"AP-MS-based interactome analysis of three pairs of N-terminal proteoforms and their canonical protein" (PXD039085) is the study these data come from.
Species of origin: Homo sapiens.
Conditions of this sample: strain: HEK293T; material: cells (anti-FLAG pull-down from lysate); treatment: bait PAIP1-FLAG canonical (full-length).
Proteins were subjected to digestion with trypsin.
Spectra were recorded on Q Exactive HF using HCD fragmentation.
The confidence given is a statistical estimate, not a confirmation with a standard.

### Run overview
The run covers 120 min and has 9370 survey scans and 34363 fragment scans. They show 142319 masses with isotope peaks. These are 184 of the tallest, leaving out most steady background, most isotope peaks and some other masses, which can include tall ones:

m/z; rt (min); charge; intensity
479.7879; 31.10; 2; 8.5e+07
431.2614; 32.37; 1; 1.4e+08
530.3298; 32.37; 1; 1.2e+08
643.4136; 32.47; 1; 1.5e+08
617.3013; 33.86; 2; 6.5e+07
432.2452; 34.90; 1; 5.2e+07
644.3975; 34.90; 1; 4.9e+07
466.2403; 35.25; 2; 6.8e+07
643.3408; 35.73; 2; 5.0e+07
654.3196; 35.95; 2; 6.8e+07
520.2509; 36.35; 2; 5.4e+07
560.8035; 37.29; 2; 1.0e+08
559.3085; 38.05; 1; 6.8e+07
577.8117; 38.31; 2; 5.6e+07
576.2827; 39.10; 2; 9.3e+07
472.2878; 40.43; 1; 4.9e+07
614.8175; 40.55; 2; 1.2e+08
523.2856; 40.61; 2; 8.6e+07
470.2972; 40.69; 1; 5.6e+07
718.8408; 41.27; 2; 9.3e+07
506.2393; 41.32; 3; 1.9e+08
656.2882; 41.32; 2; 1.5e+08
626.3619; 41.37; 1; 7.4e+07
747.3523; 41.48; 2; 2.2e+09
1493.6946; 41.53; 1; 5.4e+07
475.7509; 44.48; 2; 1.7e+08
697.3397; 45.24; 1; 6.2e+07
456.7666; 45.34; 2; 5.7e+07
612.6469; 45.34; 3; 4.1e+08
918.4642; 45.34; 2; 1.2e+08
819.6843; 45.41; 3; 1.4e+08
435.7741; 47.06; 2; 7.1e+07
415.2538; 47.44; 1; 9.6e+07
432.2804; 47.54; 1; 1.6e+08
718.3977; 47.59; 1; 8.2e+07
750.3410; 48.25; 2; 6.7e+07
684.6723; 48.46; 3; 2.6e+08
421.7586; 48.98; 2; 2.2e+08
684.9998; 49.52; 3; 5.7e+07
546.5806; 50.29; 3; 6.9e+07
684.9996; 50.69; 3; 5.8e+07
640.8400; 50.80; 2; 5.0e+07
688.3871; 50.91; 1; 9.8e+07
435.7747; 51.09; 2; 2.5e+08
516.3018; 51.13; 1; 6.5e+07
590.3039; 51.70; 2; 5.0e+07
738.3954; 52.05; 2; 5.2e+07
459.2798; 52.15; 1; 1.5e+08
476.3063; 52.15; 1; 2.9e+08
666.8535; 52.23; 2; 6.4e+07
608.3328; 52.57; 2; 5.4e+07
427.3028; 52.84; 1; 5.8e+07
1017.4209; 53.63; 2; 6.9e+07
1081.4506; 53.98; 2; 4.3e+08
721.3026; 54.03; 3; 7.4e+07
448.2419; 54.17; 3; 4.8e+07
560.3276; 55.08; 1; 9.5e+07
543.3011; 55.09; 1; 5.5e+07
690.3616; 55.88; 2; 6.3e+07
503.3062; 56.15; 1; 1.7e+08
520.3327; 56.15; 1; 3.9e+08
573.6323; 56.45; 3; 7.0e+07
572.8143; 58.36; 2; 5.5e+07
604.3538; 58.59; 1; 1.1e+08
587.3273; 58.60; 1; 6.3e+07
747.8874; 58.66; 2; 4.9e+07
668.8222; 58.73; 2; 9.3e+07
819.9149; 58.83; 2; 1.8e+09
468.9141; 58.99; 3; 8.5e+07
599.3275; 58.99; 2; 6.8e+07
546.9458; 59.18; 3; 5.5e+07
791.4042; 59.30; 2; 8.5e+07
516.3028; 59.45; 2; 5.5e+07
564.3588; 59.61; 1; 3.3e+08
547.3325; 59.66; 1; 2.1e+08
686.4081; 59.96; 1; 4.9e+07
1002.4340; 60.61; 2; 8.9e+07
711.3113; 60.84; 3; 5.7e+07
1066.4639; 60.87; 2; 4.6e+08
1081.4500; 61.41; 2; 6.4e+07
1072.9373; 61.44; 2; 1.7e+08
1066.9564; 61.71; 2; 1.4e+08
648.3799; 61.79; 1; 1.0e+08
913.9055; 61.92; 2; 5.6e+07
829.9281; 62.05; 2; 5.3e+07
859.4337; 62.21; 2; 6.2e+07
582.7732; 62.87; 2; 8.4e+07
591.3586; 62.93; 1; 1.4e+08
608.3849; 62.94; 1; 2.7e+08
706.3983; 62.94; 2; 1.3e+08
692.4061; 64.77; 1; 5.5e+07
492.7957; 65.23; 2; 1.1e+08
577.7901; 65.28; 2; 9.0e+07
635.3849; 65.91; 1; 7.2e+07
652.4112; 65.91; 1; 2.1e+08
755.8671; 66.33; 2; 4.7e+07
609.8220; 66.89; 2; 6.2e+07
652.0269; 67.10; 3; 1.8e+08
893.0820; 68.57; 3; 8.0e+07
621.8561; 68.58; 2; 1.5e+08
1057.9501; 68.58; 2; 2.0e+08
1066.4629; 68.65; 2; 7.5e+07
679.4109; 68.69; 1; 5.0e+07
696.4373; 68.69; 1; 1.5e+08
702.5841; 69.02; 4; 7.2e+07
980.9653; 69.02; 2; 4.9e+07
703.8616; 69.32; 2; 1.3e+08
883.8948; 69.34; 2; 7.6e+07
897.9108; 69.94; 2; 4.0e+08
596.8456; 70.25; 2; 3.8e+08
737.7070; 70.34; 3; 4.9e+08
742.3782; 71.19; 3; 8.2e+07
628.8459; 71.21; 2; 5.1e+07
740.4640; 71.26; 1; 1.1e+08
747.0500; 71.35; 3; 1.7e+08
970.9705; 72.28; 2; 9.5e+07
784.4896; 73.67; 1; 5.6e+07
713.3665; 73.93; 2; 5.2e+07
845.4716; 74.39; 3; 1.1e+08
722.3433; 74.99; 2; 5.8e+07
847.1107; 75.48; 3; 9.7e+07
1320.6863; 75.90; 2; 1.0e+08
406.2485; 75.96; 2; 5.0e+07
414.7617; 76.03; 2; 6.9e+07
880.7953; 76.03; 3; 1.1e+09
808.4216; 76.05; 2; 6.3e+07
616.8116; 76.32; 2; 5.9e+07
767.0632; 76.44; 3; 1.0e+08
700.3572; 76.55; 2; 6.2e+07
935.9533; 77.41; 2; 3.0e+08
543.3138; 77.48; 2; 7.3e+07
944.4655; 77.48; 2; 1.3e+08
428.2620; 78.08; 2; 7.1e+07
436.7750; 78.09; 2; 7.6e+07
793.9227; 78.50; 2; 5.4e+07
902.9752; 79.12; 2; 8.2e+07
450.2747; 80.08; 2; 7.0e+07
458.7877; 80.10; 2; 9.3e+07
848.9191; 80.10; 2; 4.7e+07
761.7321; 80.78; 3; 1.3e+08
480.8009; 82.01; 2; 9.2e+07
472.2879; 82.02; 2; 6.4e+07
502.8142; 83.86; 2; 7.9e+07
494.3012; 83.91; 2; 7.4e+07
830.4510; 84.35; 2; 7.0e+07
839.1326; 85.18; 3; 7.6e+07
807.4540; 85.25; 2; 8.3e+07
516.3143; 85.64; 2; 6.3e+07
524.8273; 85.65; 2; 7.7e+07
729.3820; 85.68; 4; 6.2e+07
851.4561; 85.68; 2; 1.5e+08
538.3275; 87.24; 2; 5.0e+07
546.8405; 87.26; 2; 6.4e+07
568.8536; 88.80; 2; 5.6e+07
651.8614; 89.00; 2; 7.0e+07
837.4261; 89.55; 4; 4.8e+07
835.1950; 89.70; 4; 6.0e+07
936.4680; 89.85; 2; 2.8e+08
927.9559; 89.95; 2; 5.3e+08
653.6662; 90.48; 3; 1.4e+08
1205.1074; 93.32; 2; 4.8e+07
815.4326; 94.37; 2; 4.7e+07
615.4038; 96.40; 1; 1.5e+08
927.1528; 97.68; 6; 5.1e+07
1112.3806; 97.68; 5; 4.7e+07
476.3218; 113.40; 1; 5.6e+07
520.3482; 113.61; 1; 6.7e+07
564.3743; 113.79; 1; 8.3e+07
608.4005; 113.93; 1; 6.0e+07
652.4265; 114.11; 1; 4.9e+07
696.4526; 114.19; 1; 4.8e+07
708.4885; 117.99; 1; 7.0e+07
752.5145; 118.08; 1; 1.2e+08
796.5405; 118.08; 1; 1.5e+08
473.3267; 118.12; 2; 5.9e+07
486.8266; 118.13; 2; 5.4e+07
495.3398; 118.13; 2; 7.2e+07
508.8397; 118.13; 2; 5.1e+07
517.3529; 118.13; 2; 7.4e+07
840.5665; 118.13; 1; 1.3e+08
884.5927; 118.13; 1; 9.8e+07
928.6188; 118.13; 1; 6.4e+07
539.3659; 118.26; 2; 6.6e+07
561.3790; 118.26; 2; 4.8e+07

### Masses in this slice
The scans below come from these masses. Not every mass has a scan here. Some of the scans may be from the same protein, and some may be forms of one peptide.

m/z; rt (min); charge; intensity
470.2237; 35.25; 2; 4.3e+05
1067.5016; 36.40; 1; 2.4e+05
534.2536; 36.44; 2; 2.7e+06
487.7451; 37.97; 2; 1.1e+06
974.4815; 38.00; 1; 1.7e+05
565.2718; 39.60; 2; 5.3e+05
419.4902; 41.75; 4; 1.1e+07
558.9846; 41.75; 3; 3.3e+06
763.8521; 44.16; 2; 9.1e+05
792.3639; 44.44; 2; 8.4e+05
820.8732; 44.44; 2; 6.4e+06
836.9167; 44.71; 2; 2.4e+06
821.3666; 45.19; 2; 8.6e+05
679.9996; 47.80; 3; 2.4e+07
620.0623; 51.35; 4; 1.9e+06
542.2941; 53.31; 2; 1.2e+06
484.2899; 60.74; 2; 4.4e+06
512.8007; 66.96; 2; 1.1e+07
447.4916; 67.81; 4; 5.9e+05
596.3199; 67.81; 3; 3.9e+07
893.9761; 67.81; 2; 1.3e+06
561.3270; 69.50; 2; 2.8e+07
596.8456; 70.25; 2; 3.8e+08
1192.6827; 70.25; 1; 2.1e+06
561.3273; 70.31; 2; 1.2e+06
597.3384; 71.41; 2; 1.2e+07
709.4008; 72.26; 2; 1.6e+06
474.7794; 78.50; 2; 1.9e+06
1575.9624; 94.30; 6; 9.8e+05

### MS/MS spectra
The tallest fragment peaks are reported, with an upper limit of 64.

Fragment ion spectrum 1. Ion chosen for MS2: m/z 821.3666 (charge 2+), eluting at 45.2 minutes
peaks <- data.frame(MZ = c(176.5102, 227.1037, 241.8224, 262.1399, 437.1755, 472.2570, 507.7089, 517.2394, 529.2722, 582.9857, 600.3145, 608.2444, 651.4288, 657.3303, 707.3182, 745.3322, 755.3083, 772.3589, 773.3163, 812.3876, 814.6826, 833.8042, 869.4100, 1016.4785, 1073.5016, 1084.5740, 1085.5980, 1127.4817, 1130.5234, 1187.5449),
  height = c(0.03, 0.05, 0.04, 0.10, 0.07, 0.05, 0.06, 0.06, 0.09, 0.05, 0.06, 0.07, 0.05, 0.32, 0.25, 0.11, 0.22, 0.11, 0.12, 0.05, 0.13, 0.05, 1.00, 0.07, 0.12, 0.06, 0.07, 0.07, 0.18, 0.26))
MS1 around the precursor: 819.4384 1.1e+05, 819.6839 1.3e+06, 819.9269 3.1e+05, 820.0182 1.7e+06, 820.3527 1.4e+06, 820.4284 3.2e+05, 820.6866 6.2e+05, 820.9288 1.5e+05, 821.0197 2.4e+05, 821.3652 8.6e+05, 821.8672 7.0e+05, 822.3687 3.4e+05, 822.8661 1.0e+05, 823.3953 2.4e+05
Match: GGGGPEGGGFPN[+0.9840]GAGPAER - very high
Protein: Polyadenylate-binding protein-interacting protein 1 (PAIP1, Q9H074)
Identified fragments: 869.4100 is y9, 657.3303 is y7, 1187.5449 is y13, 707.3182 is y15 2+, 755.3083 is b10-H2O, 1130.5234 is y12, 1073.5016 is y11, 773.3163 is b10, 772.3589 is y8, 529.2722 is y5, 1016.4785 is y10, 437.1755 is b6-H2O, 608.2444 is b9-H2O, 600.3145 is y6, 227.1037 is internal PE

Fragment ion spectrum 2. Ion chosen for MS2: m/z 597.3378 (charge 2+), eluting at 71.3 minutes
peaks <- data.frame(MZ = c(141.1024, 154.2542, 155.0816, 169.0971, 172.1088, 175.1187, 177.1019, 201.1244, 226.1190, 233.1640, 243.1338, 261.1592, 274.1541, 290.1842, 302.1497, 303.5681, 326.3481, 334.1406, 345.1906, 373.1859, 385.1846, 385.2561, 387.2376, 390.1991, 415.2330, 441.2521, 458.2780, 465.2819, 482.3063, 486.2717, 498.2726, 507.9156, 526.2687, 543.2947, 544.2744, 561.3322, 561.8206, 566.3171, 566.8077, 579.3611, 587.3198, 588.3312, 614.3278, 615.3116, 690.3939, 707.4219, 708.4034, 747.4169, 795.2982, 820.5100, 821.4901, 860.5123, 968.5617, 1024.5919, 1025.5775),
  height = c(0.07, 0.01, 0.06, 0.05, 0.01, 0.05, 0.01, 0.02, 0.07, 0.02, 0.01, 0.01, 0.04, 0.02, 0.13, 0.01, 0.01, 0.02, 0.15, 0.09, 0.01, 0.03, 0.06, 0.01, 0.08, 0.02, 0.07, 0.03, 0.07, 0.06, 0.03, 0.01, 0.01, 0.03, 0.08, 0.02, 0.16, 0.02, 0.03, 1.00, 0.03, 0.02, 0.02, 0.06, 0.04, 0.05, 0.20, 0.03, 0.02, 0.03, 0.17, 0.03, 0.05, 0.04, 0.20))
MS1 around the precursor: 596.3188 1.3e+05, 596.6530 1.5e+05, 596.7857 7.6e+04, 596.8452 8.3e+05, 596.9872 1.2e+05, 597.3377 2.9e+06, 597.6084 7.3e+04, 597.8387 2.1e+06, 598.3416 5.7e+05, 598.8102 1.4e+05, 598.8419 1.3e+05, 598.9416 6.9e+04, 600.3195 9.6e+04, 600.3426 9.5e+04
Match: APGFLQ[+0.9840]PPPLR - very high
Protein: Polyadenylate-binding protein-interacting protein 1 (PAIP1, Q9H074)
Identified fragments: 579.3611 is y5, 1025.5775 is y9, 708.4034 is y6, 821.4901 is y7, 561.8206 is y10 2+, 345.1906 is a4, 302.1497 is internal PGF, 373.1859 is b4, 544.2744 is internal PGFLQ[+0.9840], 415.2330 is internal PGFL, 482.3063 is y4, 141.1024 is a2, 226.1190 is b3, 458.2780 is a5, 615.3116 is b6, 486.2717 is b5, 155.0816 is internal PG, 968.5617 is y8, 169.0971 is b2, 175.1187 is y1, 385.2561 is y3, 465.2819 is y4-NH3, 587.3198 is a6, 290.1842 is y5 2+, 233.1640 is internal FL-CO, 588.3312 is p-H2O 2+, 261.1592 is internal FL, 390.1991 is internal FLQ[+0.9840], 243.1338 is internal LQ[+0.9840]

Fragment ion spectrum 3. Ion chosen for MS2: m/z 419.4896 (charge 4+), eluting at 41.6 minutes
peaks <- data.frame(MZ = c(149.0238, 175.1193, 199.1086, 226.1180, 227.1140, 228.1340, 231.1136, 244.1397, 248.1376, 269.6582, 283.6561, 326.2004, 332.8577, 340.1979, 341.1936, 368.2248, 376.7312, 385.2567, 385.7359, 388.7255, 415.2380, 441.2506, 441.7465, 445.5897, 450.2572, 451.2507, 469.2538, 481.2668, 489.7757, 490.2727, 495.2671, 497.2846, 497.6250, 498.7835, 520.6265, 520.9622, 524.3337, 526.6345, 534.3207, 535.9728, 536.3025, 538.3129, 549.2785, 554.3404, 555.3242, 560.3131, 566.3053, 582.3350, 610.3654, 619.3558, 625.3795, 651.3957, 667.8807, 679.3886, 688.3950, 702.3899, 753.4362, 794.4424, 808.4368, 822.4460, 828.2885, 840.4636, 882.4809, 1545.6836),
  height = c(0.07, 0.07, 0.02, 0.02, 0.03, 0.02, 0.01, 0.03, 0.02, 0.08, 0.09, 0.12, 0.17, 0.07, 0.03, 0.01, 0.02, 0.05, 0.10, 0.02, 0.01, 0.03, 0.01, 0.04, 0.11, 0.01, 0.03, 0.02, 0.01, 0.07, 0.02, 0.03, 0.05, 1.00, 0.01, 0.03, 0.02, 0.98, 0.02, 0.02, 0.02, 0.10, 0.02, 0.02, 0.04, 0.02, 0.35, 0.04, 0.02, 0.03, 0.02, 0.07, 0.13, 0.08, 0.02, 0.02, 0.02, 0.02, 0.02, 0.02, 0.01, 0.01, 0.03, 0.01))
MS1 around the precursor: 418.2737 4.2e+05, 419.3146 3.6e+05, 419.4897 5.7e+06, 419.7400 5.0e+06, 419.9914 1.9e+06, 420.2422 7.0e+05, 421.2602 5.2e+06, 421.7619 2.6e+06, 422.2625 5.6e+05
Match: PSRPGALPEQTRPLR - very high
Protein: Polyadenylate-binding protein-interacting protein 1 (PAIP1, Q9H074)
Identified fragments: 498.7835 is y8 2+, 526.6345 is y14 3+, 566.3053 is b6, 332.8577 is y8 3+, 667.8807 is y12 2+, 450.2572 is y7 2+, 538.3129 is a6, 385.7359 is y6 2+, 283.6561 is b6 2+, 679.3886 is b7, 490.2727 is y8-NH3 2+, 175.1193 is y1, 340.1979 is b7 2+, 651.3957 is a7, 497.6250 is y13 3+, 385.2567 is y3, 555.3242 is y9 2+, 582.3350 is y10-NH3 2+, 445.5897 is y12 3+, 441.2506 is y7-H2O 2+, 341.1936 is b3, 619.3558 is y11 2+, 882.4809 is y7-NH3, 244.1397 is internal SR, 625.3795 is y5-NH3, 524.3337 is y4-NH3, 495.2671 is b5, 753.4362 is y6-NH3, 226.1180 is internal PGA, 388.7255 is b8 2+, 248.1376 is b5 2+, 549.2785 is b6-NH3, 376.7312 is y6-H2O 2+, 415.2380 is p-NH3 4+, 489.7757 is y8-H2O 2+, 441.7465 is y7-NH3 2+

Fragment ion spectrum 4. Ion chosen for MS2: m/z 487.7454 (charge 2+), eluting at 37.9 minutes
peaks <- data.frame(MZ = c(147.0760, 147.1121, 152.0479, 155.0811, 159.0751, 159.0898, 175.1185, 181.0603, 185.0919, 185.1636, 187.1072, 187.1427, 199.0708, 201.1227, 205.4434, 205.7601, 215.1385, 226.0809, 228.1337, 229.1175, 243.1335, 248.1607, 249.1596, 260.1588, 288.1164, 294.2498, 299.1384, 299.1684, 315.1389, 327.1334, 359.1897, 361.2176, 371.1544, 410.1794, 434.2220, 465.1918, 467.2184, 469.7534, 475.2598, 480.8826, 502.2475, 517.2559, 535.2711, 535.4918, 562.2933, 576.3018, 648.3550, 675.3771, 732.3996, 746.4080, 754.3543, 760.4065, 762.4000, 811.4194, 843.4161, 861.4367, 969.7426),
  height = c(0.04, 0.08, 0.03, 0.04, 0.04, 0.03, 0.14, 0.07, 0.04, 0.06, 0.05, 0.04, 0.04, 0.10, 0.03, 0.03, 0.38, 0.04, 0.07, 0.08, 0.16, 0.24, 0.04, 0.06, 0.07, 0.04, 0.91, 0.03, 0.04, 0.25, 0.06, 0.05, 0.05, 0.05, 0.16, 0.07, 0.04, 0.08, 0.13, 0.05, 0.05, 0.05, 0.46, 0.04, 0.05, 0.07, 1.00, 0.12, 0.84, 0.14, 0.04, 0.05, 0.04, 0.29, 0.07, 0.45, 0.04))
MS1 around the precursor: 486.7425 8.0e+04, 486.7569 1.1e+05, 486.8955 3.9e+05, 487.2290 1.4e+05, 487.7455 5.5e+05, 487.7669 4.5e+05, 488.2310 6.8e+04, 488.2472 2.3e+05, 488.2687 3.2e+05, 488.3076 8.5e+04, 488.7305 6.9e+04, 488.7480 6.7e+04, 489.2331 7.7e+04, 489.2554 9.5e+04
Match: YYITGETK - very high
Protein: Heat shock protein HSP 90-alpha (HSP90AA1, P07900) (or a close relative)
Identified fragments: 648.3550 is y6, 299.1384 is a2, 535.2711 is y5, 215.1385 is internal IT, 811.4194 is y7, 327.1334 is b2, 248.1607 is y2, 434.2220 is y4, 147.1121 is y1, 288.1164 is internal TGE, 359.1897 is y3-H2O, 517.2559 is y5-H2O, 187.1427 is internal IT-CO, 159.0751 is internal TG

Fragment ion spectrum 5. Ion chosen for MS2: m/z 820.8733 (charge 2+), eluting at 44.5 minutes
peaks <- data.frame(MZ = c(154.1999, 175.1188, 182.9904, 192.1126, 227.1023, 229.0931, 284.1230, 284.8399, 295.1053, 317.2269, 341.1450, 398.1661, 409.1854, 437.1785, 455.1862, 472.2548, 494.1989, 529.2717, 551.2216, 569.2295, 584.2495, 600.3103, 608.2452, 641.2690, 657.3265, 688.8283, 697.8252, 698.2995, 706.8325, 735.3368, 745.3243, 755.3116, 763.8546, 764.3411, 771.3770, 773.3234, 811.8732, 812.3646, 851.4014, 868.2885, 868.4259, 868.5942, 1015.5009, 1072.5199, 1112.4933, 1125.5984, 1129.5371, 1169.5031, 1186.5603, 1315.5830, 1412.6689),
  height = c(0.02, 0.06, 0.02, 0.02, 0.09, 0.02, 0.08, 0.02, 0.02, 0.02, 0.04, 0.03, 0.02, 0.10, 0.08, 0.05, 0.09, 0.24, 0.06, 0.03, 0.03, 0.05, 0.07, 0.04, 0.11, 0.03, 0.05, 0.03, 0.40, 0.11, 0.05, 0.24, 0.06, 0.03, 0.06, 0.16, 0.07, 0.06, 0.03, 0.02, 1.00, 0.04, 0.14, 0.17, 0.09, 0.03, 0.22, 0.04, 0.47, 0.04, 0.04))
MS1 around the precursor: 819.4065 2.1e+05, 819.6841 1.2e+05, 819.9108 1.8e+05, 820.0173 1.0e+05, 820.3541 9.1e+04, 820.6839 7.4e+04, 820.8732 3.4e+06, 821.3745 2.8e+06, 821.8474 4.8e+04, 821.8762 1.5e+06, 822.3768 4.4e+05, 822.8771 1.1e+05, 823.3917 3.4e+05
Against scan 1, the neutral mass is about 0.99 Da lighter. Recurring here: scan 1's b10, y5, y6 and y7. Moved by the same mass: scan 1's y8 to 771.3770, y9 to 868.4259, y10 to 1015.5009, y11 to 1072.5199, y12 to 1129.5371.
Match: GGGGPEGGGFPNGAGPAER - very high
Protein: Polyadenylate-binding protein-interacting protein 1 (PAIP1, Q9H074)
Identified fragments: 868.4259 is y9, 1186.5603 is y13, 706.8325 is y15 2+, 755.3116 is b10-H2O, 529.2717 is y5, 1129.5371 is y12, 1072.5199 is y11, 773.3234 is b10, 1015.5009 is y10, 735.3368 is y16 2+, 657.3265 is y7, 437.1785 is b6-H2O, 494.1989 is b7-H2O, 227.1023 is internal PE, 1112.4933 is b14, 455.1862 is b6, 284.1230 is internal GPE, 608.2452 is b9-H2O, 811.8732 is p-H2O 2+, 771.3770 is y8, 812.3646 is p-NH3 2+, 763.8546 is y17 2+, 551.2216 is b8-H2O, 175.1188 is y1, 745.3243 is a10, 600.3103 is y6, 472.2548 is y4, 697.8252 is y15-H2O 2+, 1412.6689 is y15, 1315.5830 is y14, 1169.5031 is b15, 341.1450 is internal GGPE, 851.4014 is y9-NH3, 569.2295 is b8, 398.1661 is internal PEGGG, 229.0931 is b4

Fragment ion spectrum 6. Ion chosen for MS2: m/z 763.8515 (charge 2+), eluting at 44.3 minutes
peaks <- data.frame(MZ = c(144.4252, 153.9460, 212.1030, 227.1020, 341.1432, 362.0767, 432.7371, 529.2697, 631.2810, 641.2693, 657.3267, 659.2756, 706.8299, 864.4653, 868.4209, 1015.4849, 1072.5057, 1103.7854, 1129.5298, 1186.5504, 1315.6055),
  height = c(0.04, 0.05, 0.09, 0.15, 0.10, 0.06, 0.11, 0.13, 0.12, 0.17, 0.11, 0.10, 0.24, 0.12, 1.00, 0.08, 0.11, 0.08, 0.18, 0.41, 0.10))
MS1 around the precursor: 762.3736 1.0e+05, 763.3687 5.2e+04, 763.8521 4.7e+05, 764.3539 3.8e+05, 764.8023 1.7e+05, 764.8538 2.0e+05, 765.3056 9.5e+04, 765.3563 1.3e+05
Relative to scan 5, the neutral mass is about 114.04 Da lighter. Recurring here: that scan's y7, y9, y10, y11, y12, y13, y14 and y15 2+. Moved by the same mass: that scan's b6 to 341.1432 (b4 here), b10 to 659.2756 (b8 here).
Match: GGPEGGGFPNGAGPAER - very high
Protein: Polyadenylate-binding protein-interacting protein 1 (PAIP1, Q9H074)
Identified fragments: 868.4209 is y9, 1186.5504 is y13, 706.8299 is y15 2+, 1129.5298 is y12, 641.2693 is b8-H2O, 227.1020 is internal PE, 529.2697 is y5, 631.2810 is a8, 657.3267 is y7, 1072.5057 is y11, 341.1432 is b4, 659.2756 is b8, 1315.6055 is y14, 212.1030 is b3, 1015.4849 is y10

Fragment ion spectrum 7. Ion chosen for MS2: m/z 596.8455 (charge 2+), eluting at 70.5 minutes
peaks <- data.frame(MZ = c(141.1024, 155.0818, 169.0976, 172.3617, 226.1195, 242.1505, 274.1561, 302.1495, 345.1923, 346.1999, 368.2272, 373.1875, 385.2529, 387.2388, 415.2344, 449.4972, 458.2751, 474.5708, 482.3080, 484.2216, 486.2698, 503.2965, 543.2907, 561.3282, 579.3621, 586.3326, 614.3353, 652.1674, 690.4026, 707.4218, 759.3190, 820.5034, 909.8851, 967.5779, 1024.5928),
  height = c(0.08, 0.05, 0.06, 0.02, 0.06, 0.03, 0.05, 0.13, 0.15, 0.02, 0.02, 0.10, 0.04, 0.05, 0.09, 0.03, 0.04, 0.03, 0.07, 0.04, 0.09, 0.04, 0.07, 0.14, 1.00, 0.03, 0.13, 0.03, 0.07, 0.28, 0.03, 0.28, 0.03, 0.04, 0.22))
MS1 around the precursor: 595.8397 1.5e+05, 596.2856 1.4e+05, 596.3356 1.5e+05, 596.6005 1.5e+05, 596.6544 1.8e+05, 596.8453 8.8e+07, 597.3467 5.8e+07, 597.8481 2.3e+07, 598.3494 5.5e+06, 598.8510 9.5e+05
Relative to scan 2, this peptide measures about 0.98 Da lighter. Recurring here: scan 2's b2, b3, b4, b5, y3, y4 and y5. Shifted by that mass: that scan's b6 to 614.3353, y6 to 707.4218, y7 to 820.5034, y8 to 967.5779, y9 to 1024.5928.
Match: APGFLQPPPLR - very high
Protein: Polyadenylate-binding protein-interacting protein 1 (PAIP1, Q9H074)
Identified fragments: 579.3621 is y5, 820.5034 is y7, 707.4218 is y6, 1024.5928 is y9, 345.1923 is a4, 561.3282 is y10 2+, 302.1495 is internal PGF, 614.3353 is b6, 373.1875 is b4, 486.2698 is b5, 415.2344 is internal PGFL, 141.1024 is a2, 482.3080 is y4, 690.4026 is y6-NH3, 543.2907 is internal PGFLQ, 226.1195 is b3, 169.0976 is b2, 155.0818 is internal PG, 967.5779 is y8, 385.2529 is y3, 458.2751 is a5, 586.3326 is a6, 242.1505 is internal LQ, 368.2272 is y3-NH3

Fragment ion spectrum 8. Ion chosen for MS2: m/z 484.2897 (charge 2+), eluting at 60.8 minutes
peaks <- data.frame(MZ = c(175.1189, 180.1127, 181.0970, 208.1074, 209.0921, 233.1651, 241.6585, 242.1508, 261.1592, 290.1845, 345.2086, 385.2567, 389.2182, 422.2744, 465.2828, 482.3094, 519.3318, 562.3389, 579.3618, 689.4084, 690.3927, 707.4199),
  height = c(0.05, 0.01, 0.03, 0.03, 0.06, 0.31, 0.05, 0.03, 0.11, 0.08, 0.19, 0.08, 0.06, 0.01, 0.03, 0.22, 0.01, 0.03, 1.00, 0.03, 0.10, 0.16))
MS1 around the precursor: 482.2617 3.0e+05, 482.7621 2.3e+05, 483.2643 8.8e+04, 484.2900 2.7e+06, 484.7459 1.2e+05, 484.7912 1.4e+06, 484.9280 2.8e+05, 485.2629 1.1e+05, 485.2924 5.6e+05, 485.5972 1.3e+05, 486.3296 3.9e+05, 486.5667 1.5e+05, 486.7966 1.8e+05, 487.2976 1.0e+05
Compared with scan 7, the neutral mass is about 225.11 Da lighter. Shared peaks include that scan's y3, y4, y5 and y6. Shifted by that mass: scan 7's b5 to 261.1592 (b2 here), b6 to 389.2182 (b3 here).
Match: FLQPPPLR - very high
Protein: Polyadenylate-binding protein-interacting protein 1 (PAIP1, Q9H074)
Identified fragments: 579.3618 is y5, 233.1651 is a2, 482.3094 is y4, 707.4199 is y6, 261.1592 is b2, 690.3927 is y6-NH3, 385.2567 is y3, 290.1845 is y5 2+, 389.2182 is b3, 175.1189 is y1, 241.6585 is y4 2+, 562.3389 is y5-NH3, 242.1508 is internal LQ, 465.2828 is y4-NH3

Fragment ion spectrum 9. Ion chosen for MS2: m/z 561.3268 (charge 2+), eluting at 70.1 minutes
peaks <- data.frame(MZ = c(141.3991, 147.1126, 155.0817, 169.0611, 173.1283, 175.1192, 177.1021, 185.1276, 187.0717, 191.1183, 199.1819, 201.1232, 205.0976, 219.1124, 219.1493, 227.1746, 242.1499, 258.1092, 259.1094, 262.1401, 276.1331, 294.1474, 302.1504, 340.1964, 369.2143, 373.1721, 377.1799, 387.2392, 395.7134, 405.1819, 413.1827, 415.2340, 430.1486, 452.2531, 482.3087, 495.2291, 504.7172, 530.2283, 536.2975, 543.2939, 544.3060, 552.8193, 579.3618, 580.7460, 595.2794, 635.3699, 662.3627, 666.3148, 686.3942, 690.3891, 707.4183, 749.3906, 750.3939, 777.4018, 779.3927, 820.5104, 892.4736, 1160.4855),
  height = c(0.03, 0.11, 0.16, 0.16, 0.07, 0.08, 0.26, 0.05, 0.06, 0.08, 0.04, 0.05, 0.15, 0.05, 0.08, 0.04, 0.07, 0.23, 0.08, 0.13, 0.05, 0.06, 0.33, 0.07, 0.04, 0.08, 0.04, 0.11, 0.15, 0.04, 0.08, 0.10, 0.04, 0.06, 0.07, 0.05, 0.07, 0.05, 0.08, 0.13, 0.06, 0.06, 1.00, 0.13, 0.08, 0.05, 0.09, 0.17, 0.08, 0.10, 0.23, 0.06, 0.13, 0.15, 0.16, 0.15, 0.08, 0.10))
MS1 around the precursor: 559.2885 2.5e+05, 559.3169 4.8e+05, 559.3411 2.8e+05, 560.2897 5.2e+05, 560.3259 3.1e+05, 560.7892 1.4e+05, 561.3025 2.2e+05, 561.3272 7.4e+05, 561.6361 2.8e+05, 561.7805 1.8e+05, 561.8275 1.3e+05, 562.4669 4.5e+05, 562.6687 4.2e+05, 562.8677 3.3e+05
Against scan 7, the neutral mass is about 71.04 Da lighter. Recurring here: that scan's y4, y5, y6 and y7. Shifted by that mass: that scan's b3 to 155.0817 (b2 here), b4 to 302.1504 (b3 here), b5 to 415.2340 (b4 here), b6 to 543.2939 (b5 here).
Match: PGFLQPPPLR - very high
Protein: Polyadenylate-binding protein-interacting protein 1 (PAIP1, Q9H074)
Identified fragments: 579.3618 is y5, 302.1504 is b3, 707.4183 is y6, 155.0817 is b2, 820.5104 is y7, 543.2939 is b5, 387.2392 is a4, 415.2340 is b4, 690.3891 is y6-NH3, 175.1192 is y1, 482.3087 is y4, 552.8193 is p-NH3 2+

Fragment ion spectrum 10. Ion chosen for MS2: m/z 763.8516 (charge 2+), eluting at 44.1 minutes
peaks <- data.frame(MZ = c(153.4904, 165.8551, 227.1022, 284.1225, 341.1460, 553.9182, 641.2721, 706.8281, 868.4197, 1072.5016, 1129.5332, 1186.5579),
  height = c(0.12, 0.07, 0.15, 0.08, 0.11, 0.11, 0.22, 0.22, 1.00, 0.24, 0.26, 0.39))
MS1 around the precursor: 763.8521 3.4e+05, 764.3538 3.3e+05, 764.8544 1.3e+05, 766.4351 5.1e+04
The same precursor as scan 6 and at about the same time. Shared peaks include that scan's b4, y9, y11, y12, y13 and y15 2+.
Match: GGPEGGGFPNGAGPAER - high
Protein: Polyadenylate-binding protein-interacting protein 1 (PAIP1, Q9H074)
Identified fragments: 868.4197 is y9, 1186.5579 is y13, 1129.5332 is y12, 1072.5016 is y11, 706.8281 is y15 2+, 641.2721 is b8-H2O, 227.1022 is internal PE, 341.1460 is b4, 284.1225 is internal GPE

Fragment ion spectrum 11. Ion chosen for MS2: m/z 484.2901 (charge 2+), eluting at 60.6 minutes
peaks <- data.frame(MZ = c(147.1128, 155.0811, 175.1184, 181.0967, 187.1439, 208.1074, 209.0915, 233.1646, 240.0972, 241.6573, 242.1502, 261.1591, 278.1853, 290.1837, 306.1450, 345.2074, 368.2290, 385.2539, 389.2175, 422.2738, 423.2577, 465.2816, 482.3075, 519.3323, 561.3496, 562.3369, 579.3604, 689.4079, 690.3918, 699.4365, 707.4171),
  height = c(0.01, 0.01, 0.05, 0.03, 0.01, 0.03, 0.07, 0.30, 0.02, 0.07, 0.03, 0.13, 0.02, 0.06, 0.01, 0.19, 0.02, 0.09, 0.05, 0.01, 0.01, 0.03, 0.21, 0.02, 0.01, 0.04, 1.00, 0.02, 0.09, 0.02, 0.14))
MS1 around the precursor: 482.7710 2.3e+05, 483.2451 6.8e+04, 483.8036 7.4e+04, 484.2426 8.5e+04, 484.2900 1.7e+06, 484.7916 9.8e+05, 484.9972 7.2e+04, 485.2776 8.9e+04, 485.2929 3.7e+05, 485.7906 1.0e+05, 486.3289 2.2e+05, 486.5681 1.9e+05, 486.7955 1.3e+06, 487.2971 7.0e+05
The same precursor as scan 8 and at about the same time. The peaks in common include scan 8's b3, y1, y3, y4, y4 2+, y5, y5 2+ and y6.
Match: FLQPPPLR - very high
Protein: Polyadenylate-binding protein-interacting protein 1 (PAIP1, Q9H074)
Identified fragments: 579.3604 is y5, 233.1646 is a2, 482.3075 is y4, 707.4171 is y6, 261.1591 is b2, 690.3918 is y6-NH3, 385.2539 is y3, 241.6573 is y4 2+, 290.1837 is y5 2+, 389.2175 is b3, 175.1184 is y1, 562.3369 is y5-NH3, 242.1502 is internal LQ, 465.2816 is y4-NH3, 368.2290 is y3-NH3

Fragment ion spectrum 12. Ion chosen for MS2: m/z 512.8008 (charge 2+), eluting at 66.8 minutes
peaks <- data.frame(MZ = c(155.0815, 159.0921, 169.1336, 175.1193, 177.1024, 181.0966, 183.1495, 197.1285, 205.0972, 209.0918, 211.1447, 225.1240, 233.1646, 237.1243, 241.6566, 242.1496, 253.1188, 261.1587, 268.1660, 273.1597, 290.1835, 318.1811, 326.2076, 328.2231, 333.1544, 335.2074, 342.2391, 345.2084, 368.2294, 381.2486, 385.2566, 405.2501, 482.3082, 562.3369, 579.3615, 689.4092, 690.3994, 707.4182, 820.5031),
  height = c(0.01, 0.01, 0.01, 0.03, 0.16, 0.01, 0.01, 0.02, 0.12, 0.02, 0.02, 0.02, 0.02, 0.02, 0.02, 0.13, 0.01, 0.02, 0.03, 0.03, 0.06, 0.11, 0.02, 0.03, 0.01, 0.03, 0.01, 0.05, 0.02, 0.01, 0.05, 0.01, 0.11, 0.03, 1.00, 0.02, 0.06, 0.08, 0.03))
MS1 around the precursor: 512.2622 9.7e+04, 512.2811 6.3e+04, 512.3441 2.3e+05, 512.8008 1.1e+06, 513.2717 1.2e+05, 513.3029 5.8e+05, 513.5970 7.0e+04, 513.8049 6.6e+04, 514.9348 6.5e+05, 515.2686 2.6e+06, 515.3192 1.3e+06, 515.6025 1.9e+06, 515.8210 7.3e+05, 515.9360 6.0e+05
Relative to scan 11, this peptide measures about 57.02 Da heavier. Shared peaks include that scan's y1, y3, y4, y4 2+, y5, y5 2+ and y6. Moved by the same mass: that scan's b2 to 318.1811 (b3 here).
Match: GFLQPPPLR - very high
Protein: Polyadenylate-binding protein-interacting protein 1 (PAIP1, Q9H074)
Identified fragments: 579.3615 is y5, 177.1024 is a2, 242.1496 is internal LQ, 205.0972 is b2, 318.1811 is b3, 482.3082 is y4, 707.4182 is y6, 290.1835 is y5 2+, 690.3994 is y6-NH3, 385.2566 is y3, 562.3369 is y5-NH3, 175.1193 is y1, 820.5031 is y7, 233.1646 is internal FL-CO, 241.6566 is y4 2+, 261.1587 is internal FL, 211.1447 is internal PL, 368.2294 is y3-NH3, 183.1495 is internal PL-CO, 405.2501 is internal PPPL

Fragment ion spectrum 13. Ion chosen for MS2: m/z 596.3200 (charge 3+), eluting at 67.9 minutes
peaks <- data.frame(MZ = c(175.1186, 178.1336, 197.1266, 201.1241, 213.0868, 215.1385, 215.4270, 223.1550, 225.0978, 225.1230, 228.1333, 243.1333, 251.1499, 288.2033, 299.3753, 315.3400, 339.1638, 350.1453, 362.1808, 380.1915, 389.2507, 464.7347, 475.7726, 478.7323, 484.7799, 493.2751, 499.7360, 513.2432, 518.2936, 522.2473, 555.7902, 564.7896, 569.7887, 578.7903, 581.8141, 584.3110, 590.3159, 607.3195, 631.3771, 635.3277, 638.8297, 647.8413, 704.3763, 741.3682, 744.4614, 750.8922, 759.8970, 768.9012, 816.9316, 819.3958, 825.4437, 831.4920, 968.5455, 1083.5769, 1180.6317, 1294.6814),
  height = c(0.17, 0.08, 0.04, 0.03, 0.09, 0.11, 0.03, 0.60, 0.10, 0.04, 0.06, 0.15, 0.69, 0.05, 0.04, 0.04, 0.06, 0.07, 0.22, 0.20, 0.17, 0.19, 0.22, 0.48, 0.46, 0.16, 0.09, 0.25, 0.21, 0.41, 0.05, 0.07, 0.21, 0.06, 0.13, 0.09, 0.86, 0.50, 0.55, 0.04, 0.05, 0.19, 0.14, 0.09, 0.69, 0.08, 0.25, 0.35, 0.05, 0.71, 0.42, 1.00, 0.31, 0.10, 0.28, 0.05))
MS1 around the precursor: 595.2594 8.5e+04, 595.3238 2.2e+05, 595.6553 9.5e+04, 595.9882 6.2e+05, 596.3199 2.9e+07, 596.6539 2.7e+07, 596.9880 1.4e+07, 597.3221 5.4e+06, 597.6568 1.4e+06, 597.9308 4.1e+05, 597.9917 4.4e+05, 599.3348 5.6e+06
Match: HLEINPDHSIIETLR - very high
Protein: Heat shock protein HSP 90-alpha (HSP90AA1, P07900)
Identified fragments: 831.4920 is y7, 590.3159 is p-H2O 3+, 819.3958 is b7, 744.4614 is y6, 251.1499 is b2, 223.1550 is a2, 631.3771 is y5, 607.3195 is b5, 478.7323 is b8 2+, 484.7799 is y8 2+, 825.4437 is y14 2+, 522.2473 is b9 2+, 768.9012 is y13 2+, 968.5455 is y8, 1180.6317 is y10, 513.2432 is b9-H2O 2+, 759.8970 is y13-H2O 2+, 475.7726 is y8-H2O 2+, 362.1808 is b3-H2O, 518.2936 is y4, 569.7887 is b10-H2O 2+, 380.1915 is b3, 647.8413 is y11 2+, 389.2507 is y3, 175.1186 is y1, 493.2751 is b4, 243.1333 is internal LE, 704.3763 is b6, 581.8141 is y10-H2O 2+, 215.1385 is internal TL, 225.0978 is internal HS, 1083.5769 is y9, 213.0868 is internal PD, 741.3682 is b13-H2O 2+, 350.1453 is internal PDH, 228.1333 is internal IN, 578.7903 is b10 2+, 816.9316 is y14-NH3 2+, 638.8297 is y11-H2O 2+, 1294.6814 is y11, 288.2033 is y2, 225.1230 is internal LE-H2O, 635.3277 is b11 2+, 197.1266 is internal TL-H2O, 201.1241 is internal SI

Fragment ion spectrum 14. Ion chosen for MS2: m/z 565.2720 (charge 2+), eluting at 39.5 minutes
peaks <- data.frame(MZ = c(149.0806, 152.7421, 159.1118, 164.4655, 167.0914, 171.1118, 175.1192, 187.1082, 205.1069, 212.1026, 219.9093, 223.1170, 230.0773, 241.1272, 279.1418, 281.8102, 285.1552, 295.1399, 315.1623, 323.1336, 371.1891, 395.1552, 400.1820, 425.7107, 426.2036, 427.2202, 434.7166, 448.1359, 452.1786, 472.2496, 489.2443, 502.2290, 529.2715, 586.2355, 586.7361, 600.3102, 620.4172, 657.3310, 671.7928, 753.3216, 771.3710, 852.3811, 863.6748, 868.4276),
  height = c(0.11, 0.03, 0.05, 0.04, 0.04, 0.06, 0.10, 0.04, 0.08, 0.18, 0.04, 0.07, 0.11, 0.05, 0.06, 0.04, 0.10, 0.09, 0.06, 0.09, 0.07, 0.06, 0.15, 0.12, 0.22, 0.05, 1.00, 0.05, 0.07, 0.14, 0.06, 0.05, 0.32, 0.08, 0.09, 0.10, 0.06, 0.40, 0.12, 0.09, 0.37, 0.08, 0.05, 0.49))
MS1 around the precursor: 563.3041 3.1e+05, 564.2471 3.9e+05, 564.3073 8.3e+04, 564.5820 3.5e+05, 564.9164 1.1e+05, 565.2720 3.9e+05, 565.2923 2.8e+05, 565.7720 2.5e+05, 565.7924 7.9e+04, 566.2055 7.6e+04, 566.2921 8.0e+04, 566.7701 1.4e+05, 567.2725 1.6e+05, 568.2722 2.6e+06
Against scan 6, this peptide measures about 397.16 Da lighter. Shared peaks include that scan's y5, y7 and y9.
Match: GGFPNGAGPAER - very high
Protein: Polyadenylate-binding protein-interacting protein 1 (PAIP1, Q9H074)
Identified fragments: 434.7166 is y9 2+, 868.4276 is y9, 657.3310 is y7, 771.3710 is y8, 529.2715 is y5, 426.2036 is y9-NH3 2+, 212.1026 is internal PN, 472.2496 is y4, 425.7107 is y9-H2O 2+, 600.3102 is y6, 175.1192 is y1

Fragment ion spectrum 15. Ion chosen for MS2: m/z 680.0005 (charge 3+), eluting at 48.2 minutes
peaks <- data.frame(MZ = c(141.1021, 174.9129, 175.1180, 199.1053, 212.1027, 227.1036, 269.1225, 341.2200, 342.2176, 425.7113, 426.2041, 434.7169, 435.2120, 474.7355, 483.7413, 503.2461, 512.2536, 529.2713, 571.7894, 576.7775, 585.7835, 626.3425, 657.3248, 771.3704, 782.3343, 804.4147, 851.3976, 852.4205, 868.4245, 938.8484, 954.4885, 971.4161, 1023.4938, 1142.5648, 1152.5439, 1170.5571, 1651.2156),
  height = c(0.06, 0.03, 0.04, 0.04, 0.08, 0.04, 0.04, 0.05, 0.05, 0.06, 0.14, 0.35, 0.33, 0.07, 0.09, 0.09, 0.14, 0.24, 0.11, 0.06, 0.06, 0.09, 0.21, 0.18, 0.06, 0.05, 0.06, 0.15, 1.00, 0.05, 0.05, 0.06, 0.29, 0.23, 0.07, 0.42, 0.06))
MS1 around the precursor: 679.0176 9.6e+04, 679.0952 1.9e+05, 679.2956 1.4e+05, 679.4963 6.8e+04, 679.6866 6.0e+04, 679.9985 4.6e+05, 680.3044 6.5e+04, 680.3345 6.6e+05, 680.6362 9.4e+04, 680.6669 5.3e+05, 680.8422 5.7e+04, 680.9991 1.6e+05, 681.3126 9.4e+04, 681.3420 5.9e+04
Match: GLGR[+14.0157]GGGGPEGGGFPNGAGPAER - very low
Protein: Polyadenylate-binding protein-interacting protein 1 (PAIP1, Q9H074), if the peptide is right
Identified fragments: 868.4245 is y9, 1170.5571 is b14, 434.7169 is y9 2+, 1023.4938 is b13, 529.2713 is y5, 1142.5648 is a14, 657.3248 is y7, 771.3704 is y8, 852.4205 is b10, 426.2041 is y9-NH3 2+, 512.2536 is b13 2+, 483.7413 is b12 2+, 626.3425 is b8, 503.2461 is b13-H2O 2+, 212.1027 is internal PN, 1152.5439 is b14-H2O, 474.7355 is b12-H2O 2+, 576.7775 is b14-H2O 2+, 585.7835 is b14 2+, 425.7113 is y9-H2O 2+, 851.3976 is y9-NH3, 227.1036 is internal PE, 269.1225 is internal PNG, 199.1053 is internal PE-CO, 175.1180 is y1

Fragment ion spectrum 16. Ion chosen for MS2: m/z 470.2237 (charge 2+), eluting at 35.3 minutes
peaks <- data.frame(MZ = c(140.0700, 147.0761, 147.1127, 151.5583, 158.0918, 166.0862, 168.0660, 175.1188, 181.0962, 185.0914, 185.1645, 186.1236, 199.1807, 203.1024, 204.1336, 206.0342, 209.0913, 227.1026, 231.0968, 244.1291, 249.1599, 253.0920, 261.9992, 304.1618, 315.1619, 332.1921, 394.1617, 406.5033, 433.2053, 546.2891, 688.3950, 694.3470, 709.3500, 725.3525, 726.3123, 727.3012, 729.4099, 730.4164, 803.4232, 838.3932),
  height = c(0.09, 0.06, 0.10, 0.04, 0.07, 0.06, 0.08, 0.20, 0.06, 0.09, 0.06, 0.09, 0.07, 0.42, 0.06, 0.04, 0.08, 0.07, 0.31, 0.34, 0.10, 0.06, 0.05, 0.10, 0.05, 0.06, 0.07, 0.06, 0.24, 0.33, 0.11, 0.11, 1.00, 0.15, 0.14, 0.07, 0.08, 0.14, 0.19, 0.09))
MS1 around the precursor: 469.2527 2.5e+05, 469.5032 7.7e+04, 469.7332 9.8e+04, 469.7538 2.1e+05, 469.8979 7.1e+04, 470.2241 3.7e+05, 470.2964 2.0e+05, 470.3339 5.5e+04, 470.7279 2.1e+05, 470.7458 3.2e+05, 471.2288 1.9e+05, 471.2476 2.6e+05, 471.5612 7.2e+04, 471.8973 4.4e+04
Match: TEYLEER - very high
Protein: Heat shock protein HSP 90-alpha (HSP90AA1, P07900) (or a close relative)
Identified fragments: 709.3500 is y5, 203.1024 is a2, 546.2891 is y4, 231.0968 is b2, 433.2053 is y3, 175.1188 is y1, 304.1618 is y2, 838.3932 is y6, 158.0918 is y1-NH3, 394.1617 is b3

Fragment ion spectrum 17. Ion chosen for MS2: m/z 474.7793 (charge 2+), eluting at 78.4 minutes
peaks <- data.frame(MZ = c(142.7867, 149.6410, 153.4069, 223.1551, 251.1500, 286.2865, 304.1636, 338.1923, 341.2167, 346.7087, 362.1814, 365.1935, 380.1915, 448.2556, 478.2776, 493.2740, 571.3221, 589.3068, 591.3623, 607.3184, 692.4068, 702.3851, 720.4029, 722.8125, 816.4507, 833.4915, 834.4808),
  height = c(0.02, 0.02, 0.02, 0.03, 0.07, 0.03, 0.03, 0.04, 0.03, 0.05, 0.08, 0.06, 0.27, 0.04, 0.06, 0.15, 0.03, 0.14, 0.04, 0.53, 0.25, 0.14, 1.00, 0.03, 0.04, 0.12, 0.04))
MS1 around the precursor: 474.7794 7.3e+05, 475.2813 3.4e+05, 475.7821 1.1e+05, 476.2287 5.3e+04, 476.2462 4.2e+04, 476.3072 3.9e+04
Match: ELHINLIP - high
Protein: Heat shock protein HSP 90-alpha (HSP90AA1, P07900) (or a close relative)
Identified fragments: 720.4029 is b6, 607.3184 is b5, 380.1915 is b3, 692.4068 is a6, 493.2740 is b4, 702.3851 is b6-H2O, 589.3068 is b5-H2O, 833.4915 is b7, 362.1814 is b3-H2O, 251.1500 is internal LH, 478.2776 is internal LHIN, 365.1935 is internal HIN, 816.4507 is b7-NH3, 341.2167 is internal INL, 223.1551 is internal LH-CO, 304.1636 is b5 2+

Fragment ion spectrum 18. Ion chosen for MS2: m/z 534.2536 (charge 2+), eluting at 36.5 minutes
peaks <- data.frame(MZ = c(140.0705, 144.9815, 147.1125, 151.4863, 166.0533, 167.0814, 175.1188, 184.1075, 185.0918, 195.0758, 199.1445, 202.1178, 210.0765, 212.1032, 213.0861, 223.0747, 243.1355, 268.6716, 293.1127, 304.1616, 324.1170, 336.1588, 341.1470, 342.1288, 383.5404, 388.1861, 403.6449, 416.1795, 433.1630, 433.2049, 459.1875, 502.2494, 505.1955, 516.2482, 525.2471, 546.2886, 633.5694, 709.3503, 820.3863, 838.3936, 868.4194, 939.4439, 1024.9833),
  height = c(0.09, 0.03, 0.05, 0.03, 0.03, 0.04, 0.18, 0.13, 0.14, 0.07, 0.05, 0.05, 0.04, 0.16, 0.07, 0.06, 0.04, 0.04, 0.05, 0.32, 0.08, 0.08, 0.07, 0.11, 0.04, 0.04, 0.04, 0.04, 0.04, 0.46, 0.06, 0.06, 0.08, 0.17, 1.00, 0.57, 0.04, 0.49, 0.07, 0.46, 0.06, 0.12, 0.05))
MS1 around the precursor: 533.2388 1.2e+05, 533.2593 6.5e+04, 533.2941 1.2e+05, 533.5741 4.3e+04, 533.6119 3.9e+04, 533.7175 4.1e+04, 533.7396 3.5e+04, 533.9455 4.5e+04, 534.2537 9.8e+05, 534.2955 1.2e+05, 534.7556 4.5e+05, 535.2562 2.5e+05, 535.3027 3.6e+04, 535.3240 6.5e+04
Relative to scan 16, this peptide measures about 128.06 Da heavier. Recurring here: that scan's y1, y2, y3, y4, y5 and y6.
Match: QTEYLEER - very high
Protein: Heat shock protein HSP 90-alpha (HSP90AA1, P07900) (or a close relative)
Identified fragments: 525.2471 is p-H2O 2+, 546.2886 is y4, 709.3503 is y5, 838.3936 is y6, 433.2049 is y3, 304.1616 is y2, 175.1188 is y1, 212.1032 is b2-H2O, 939.4439 is y7, 342.1288 is b3-NH3, 505.1955 is b4-NH3, 213.0861 is b2-NH3, 820.3863 is y6-H2O, 341.1470 is b3-H2O, 202.1178 is a2, 293.1127 is internal EY, 243.1355 is internal LE, 416.1795 is y3-NH3

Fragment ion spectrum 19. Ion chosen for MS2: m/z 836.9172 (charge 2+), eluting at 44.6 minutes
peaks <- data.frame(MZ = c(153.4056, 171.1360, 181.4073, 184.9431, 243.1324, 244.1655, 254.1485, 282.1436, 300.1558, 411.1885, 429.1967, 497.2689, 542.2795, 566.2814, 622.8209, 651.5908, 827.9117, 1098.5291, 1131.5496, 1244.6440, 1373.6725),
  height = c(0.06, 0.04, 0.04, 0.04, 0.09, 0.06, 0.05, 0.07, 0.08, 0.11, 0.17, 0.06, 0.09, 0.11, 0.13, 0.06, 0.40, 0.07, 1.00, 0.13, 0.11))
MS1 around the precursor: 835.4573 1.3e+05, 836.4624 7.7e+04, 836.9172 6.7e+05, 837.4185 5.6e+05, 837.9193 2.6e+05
Match: LEGEIRRMHDFNR - low; or EGLELPEDEEEKKK - very low
More than one sequence is compatible with the scan.
Protein: Angiomotin (AMOT, Q4VCS5), if the peptide is right
Identified fragments, taking the likeliest candidate: 1131.5496 is y8, 827.9117 is p-H2O 2+, 429.1967 is b4, 1244.6440 is y9, 622.8209 is y9 2+, 1373.6725 is y10, 566.2814 is y8 2+, 411.1885 is b4-H2O, 243.1324 is b2, 542.2795 is b5, 300.1558 is b3, 282.1436 is b3-H2O

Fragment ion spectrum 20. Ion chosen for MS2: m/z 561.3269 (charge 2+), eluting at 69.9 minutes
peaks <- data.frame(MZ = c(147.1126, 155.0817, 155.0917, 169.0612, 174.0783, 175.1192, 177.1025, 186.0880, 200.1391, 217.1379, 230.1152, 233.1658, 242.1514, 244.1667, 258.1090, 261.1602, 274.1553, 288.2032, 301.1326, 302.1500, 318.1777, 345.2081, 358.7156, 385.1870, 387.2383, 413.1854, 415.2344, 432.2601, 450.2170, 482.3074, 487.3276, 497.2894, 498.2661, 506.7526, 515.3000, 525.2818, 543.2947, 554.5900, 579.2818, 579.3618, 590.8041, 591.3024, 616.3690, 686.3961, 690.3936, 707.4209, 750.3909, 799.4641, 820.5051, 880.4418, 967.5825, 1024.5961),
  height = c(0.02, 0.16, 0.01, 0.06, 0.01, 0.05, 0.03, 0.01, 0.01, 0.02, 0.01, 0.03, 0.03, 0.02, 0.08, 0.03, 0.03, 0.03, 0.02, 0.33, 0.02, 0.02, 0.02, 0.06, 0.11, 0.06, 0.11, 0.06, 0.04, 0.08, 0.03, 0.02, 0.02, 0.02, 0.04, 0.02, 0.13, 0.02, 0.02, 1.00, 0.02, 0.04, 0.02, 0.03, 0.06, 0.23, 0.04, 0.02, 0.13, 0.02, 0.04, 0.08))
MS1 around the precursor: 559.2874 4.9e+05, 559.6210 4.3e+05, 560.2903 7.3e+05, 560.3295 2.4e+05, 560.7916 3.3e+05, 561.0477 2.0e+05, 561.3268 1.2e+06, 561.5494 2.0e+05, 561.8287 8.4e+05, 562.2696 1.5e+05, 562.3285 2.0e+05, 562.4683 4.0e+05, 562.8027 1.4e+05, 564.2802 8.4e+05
The same precursor as scan 9 and at about the same time. Shared peaks include that scan's b3, b4, b5, y1, y4, y5, y6 and y7.
Match: PGFLQPPPLR - very high
Protein: Polyadenylate-binding protein-interacting protein 1 (PAIP1, Q9H074)
Identified fragments: 579.3618 is y5, 302.1500 is b3, 707.4209 is y6, 155.0817 is b2, 820.5051 is y7, 543.2947 is b5, 415.2344 is b4, 387.2383 is a4, 482.3074 is y4, 1024.5961 is y9, 690.3936 is y6-NH3, 175.1192 is y1, 515.3000 is a5, 967.5825 is y8, 242.1514 is internal LQ, 288.2032 is y2, 233.1658 is internal FL-CO, 274.1553 is a3, 261.1602 is internal FL, 525.2818 is b5-H2O

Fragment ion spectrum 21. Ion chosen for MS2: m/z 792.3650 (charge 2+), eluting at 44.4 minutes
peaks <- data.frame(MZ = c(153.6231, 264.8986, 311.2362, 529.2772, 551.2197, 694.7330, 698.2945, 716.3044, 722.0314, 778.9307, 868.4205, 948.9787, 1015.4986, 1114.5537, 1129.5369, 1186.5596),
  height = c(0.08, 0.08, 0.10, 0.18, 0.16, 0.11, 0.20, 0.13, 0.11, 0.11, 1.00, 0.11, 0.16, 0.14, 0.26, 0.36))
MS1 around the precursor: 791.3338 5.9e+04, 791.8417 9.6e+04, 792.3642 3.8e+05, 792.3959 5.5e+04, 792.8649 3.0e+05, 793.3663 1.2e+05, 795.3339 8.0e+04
Compared with scan 5, this peptide measures about 57.02 Da lighter. The two peak together, so the shorter may have broken off the longer in the ion source. Recurring here: that scan's y5, y9, y10, y12 and y13. Moved by the same mass: that scan's b10 to 716.3044 (b9 here).
Match: GGGPEGGGFPNGAGPAER - high
Protein: Polyadenylate-binding protein-interacting protein 1 (PAIP1, Q9H074)
Identified fragments: 868.4205 is y9, 1186.5596 is y13, 1129.5369 is y12, 698.2945 is b9-H2O, 529.2772 is y5, 551.2197 is b8-H2O, 1015.4986 is y10, 716.3044 is b9

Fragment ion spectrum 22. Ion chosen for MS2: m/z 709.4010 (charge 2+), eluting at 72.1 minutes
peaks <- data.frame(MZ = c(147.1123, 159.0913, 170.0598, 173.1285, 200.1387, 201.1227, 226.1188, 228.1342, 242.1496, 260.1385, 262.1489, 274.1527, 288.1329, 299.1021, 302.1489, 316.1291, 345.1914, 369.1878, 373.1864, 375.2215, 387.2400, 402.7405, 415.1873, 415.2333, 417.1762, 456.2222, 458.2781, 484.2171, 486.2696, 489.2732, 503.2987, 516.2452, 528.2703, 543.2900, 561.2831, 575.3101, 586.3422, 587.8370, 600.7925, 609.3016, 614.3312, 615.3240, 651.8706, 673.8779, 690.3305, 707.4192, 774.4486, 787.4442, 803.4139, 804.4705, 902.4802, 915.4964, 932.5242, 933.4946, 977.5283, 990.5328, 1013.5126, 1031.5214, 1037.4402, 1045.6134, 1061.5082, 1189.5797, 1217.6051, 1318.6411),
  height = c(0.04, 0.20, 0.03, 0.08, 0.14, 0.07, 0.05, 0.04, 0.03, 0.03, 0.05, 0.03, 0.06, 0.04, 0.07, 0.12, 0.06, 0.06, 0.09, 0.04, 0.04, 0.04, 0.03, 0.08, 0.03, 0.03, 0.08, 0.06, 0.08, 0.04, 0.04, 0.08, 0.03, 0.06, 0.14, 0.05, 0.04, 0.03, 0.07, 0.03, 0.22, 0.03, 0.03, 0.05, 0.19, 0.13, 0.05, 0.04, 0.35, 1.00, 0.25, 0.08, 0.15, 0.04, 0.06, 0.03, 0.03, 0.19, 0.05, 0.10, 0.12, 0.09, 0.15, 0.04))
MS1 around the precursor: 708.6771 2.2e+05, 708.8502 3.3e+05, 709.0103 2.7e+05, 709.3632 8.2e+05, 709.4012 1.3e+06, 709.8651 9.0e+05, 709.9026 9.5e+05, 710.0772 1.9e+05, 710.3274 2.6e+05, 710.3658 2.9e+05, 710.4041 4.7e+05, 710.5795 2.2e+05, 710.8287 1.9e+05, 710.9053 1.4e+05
Against scan 7, the neutral mass is about 225.11 Da heavier. Shared peaks include scan 7's b3, b4, b5 and b6. Shifted by that mass, divided by the ion's charge: scan 7's y4 to 707.4192 (y6 here), y5 to 804.4705 (y7 here), y6 to 932.5242 (y8 here), y7 to 1045.6134 (y9 here), y10 2+ to 673.8779 (y12 2+ here).
Match: APGFLQPPPLRQP - very high
Protein: Polyadenylate-binding protein-interacting protein 1 (PAIP1, Q9H074)
Identified fragments: 804.4705 is y7, 614.3312 is b6, 932.5242 is y8, 707.4192 is y6, 1045.6134 is y9, 373.1864 is b4, 458.2781 is a5, 915.4964 is y8-NH3, 486.2696 is b5, 415.2333 is internal PGFL, 302.1489 is internal PGF, 543.2900 is internal PGFLQ, 345.1914 is a4, 673.8779 is y12 2+, 226.1188 is b3, 787.4442 is y7-NH3, 402.7405 is y7 2+, 651.8706 is b12 2+, 587.8370 is b11 2+

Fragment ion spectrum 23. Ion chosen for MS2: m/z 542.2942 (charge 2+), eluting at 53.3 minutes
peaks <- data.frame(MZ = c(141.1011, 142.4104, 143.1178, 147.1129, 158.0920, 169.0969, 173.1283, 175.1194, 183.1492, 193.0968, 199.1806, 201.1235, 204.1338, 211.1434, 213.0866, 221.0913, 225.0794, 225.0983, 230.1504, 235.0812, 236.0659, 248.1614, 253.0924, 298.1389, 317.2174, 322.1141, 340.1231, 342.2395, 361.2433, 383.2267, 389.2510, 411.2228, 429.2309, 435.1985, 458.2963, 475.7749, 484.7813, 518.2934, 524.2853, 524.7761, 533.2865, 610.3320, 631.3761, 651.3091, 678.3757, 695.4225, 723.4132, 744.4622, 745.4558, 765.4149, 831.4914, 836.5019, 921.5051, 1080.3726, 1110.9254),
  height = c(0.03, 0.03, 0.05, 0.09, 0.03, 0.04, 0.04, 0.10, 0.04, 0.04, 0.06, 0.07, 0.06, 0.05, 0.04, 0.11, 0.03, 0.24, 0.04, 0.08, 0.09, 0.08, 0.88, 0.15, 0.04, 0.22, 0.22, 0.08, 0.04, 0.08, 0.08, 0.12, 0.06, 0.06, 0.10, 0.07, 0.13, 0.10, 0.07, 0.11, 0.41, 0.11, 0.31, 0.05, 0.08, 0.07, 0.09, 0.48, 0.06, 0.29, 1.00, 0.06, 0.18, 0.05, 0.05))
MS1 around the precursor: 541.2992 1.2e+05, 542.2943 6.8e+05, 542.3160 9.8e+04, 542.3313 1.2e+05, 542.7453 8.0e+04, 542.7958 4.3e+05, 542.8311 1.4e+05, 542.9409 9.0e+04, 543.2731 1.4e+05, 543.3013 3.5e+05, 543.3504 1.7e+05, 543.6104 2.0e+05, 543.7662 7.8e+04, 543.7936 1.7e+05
Relative to scan 13, the neutral mass is about 703.36 Da lighter. The peaks in common include that scan's y1, y3, y4, y5, y6, y7 and y8 2+.
Match: DHSIIETLR - very high
Protein: Heat shock protein HSP 90-alpha (HSP90AA1, P07900)
Identified fragments: 831.4914 is y7, 253.0924 is b2, 744.4622 is y6, 533.2865 is p-H2O 2+, 631.3761 is y5, 225.0983 is a2, 322.1141 is b3-H2O, 340.1231 is b3, 484.7813 is y8 2+, 175.1194 is y1, 518.2934 is y4, 389.2510 is y3, 235.0812 is b2-H2O, 475.7749 is y8-H2O 2+, 201.1235 is internal SI, 435.1985 is b4-H2O, 173.1283 is internal SI-CO, 158.0920 is y1-NH3

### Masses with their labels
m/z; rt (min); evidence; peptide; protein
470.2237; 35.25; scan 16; TEYLEER; HSP90AA1 (or a close relative)
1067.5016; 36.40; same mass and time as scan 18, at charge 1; QTEYLEER; HSP90AA1 (or a close relative)
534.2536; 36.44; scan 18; QTEYLEER; HSP90AA1 (or a close relative)
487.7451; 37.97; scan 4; YYITGETK; HSP90AA1 (or a close relative)
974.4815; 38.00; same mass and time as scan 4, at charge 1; YYITGETK; HSP90AA1 (or a close relative)
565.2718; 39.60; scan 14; GGFPNGAGPAER; PAIP1
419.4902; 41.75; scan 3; PSRPGALPEQTRPLR; PAIP1
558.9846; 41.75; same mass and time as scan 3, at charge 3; PSRPGALPEQTRPLR; PAIP1
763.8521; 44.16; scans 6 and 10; GGPEGGGFPNGAGPAER; PAIP1
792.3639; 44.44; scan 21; GGGPEGGGFPNGAGPAER; PAIP1
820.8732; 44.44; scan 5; GGGGPEGGGFPNGAGPAER; PAIP1
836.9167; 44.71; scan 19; LEGEIRRMHDFNR (uncertain); AMOT, if the peptide is right
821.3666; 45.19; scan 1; GGGGPEGGGFPN[+0.9840]GAGPAER; PAIP1
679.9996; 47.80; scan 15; GLGR[+14.0157]GGGGPEGGGFPNGAGPAER (only a guess); PAIP1, if the peptide is right
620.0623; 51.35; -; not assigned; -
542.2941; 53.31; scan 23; DHSIIETLR; HSP90AA1
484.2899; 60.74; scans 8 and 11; FLQPPPLR; PAIP1
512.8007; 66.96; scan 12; GFLQPPPLR; PAIP1
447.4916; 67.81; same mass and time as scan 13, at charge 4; HLEINPDHSIIETLR; HSP90AA1
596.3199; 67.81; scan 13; HLEINPDHSIIETLR; HSP90AA1
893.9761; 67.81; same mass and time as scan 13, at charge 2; HLEINPDHSIIETLR; HSP90AA1
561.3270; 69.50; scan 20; PGFLQPPPLR; PAIP1
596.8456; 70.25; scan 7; APGFLQPPPLR; PAIP1
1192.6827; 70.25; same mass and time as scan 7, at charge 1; APGFLQPPPLR; PAIP1
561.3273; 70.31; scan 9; PGFLQPPPLR; PAIP1
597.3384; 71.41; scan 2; APGFLQ[+0.9840]PPPLR; PAIP1
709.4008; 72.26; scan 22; APGFLQPPPLRQP; PAIP1
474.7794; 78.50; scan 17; ELHINLIP; HSP90AA1 (or a close relative)
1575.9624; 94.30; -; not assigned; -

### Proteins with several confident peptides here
- Scans 1, 2, 3, 5, 6, 7, 8, 9, 10, 11, 12, 14, 20, 21 and 22: 10 peptides of Polyadenylate-binding protein-interacting protein 1 (PAIP1, Q9H074). These scans cover residues 22-40, 50-62 and 81-95 of its 479 residues. Scan 15 may belong here too.
- Scans 4, 13, 16, 17, 18 and 23: 6 peptides of Heat shock protein HSP 90-alpha (HSP90AA1, P07900). These scans cover residues 75-82, 194-201, 492-499 and 633-647 of its 732 residues. 4 of the peptides could also come from a close relative.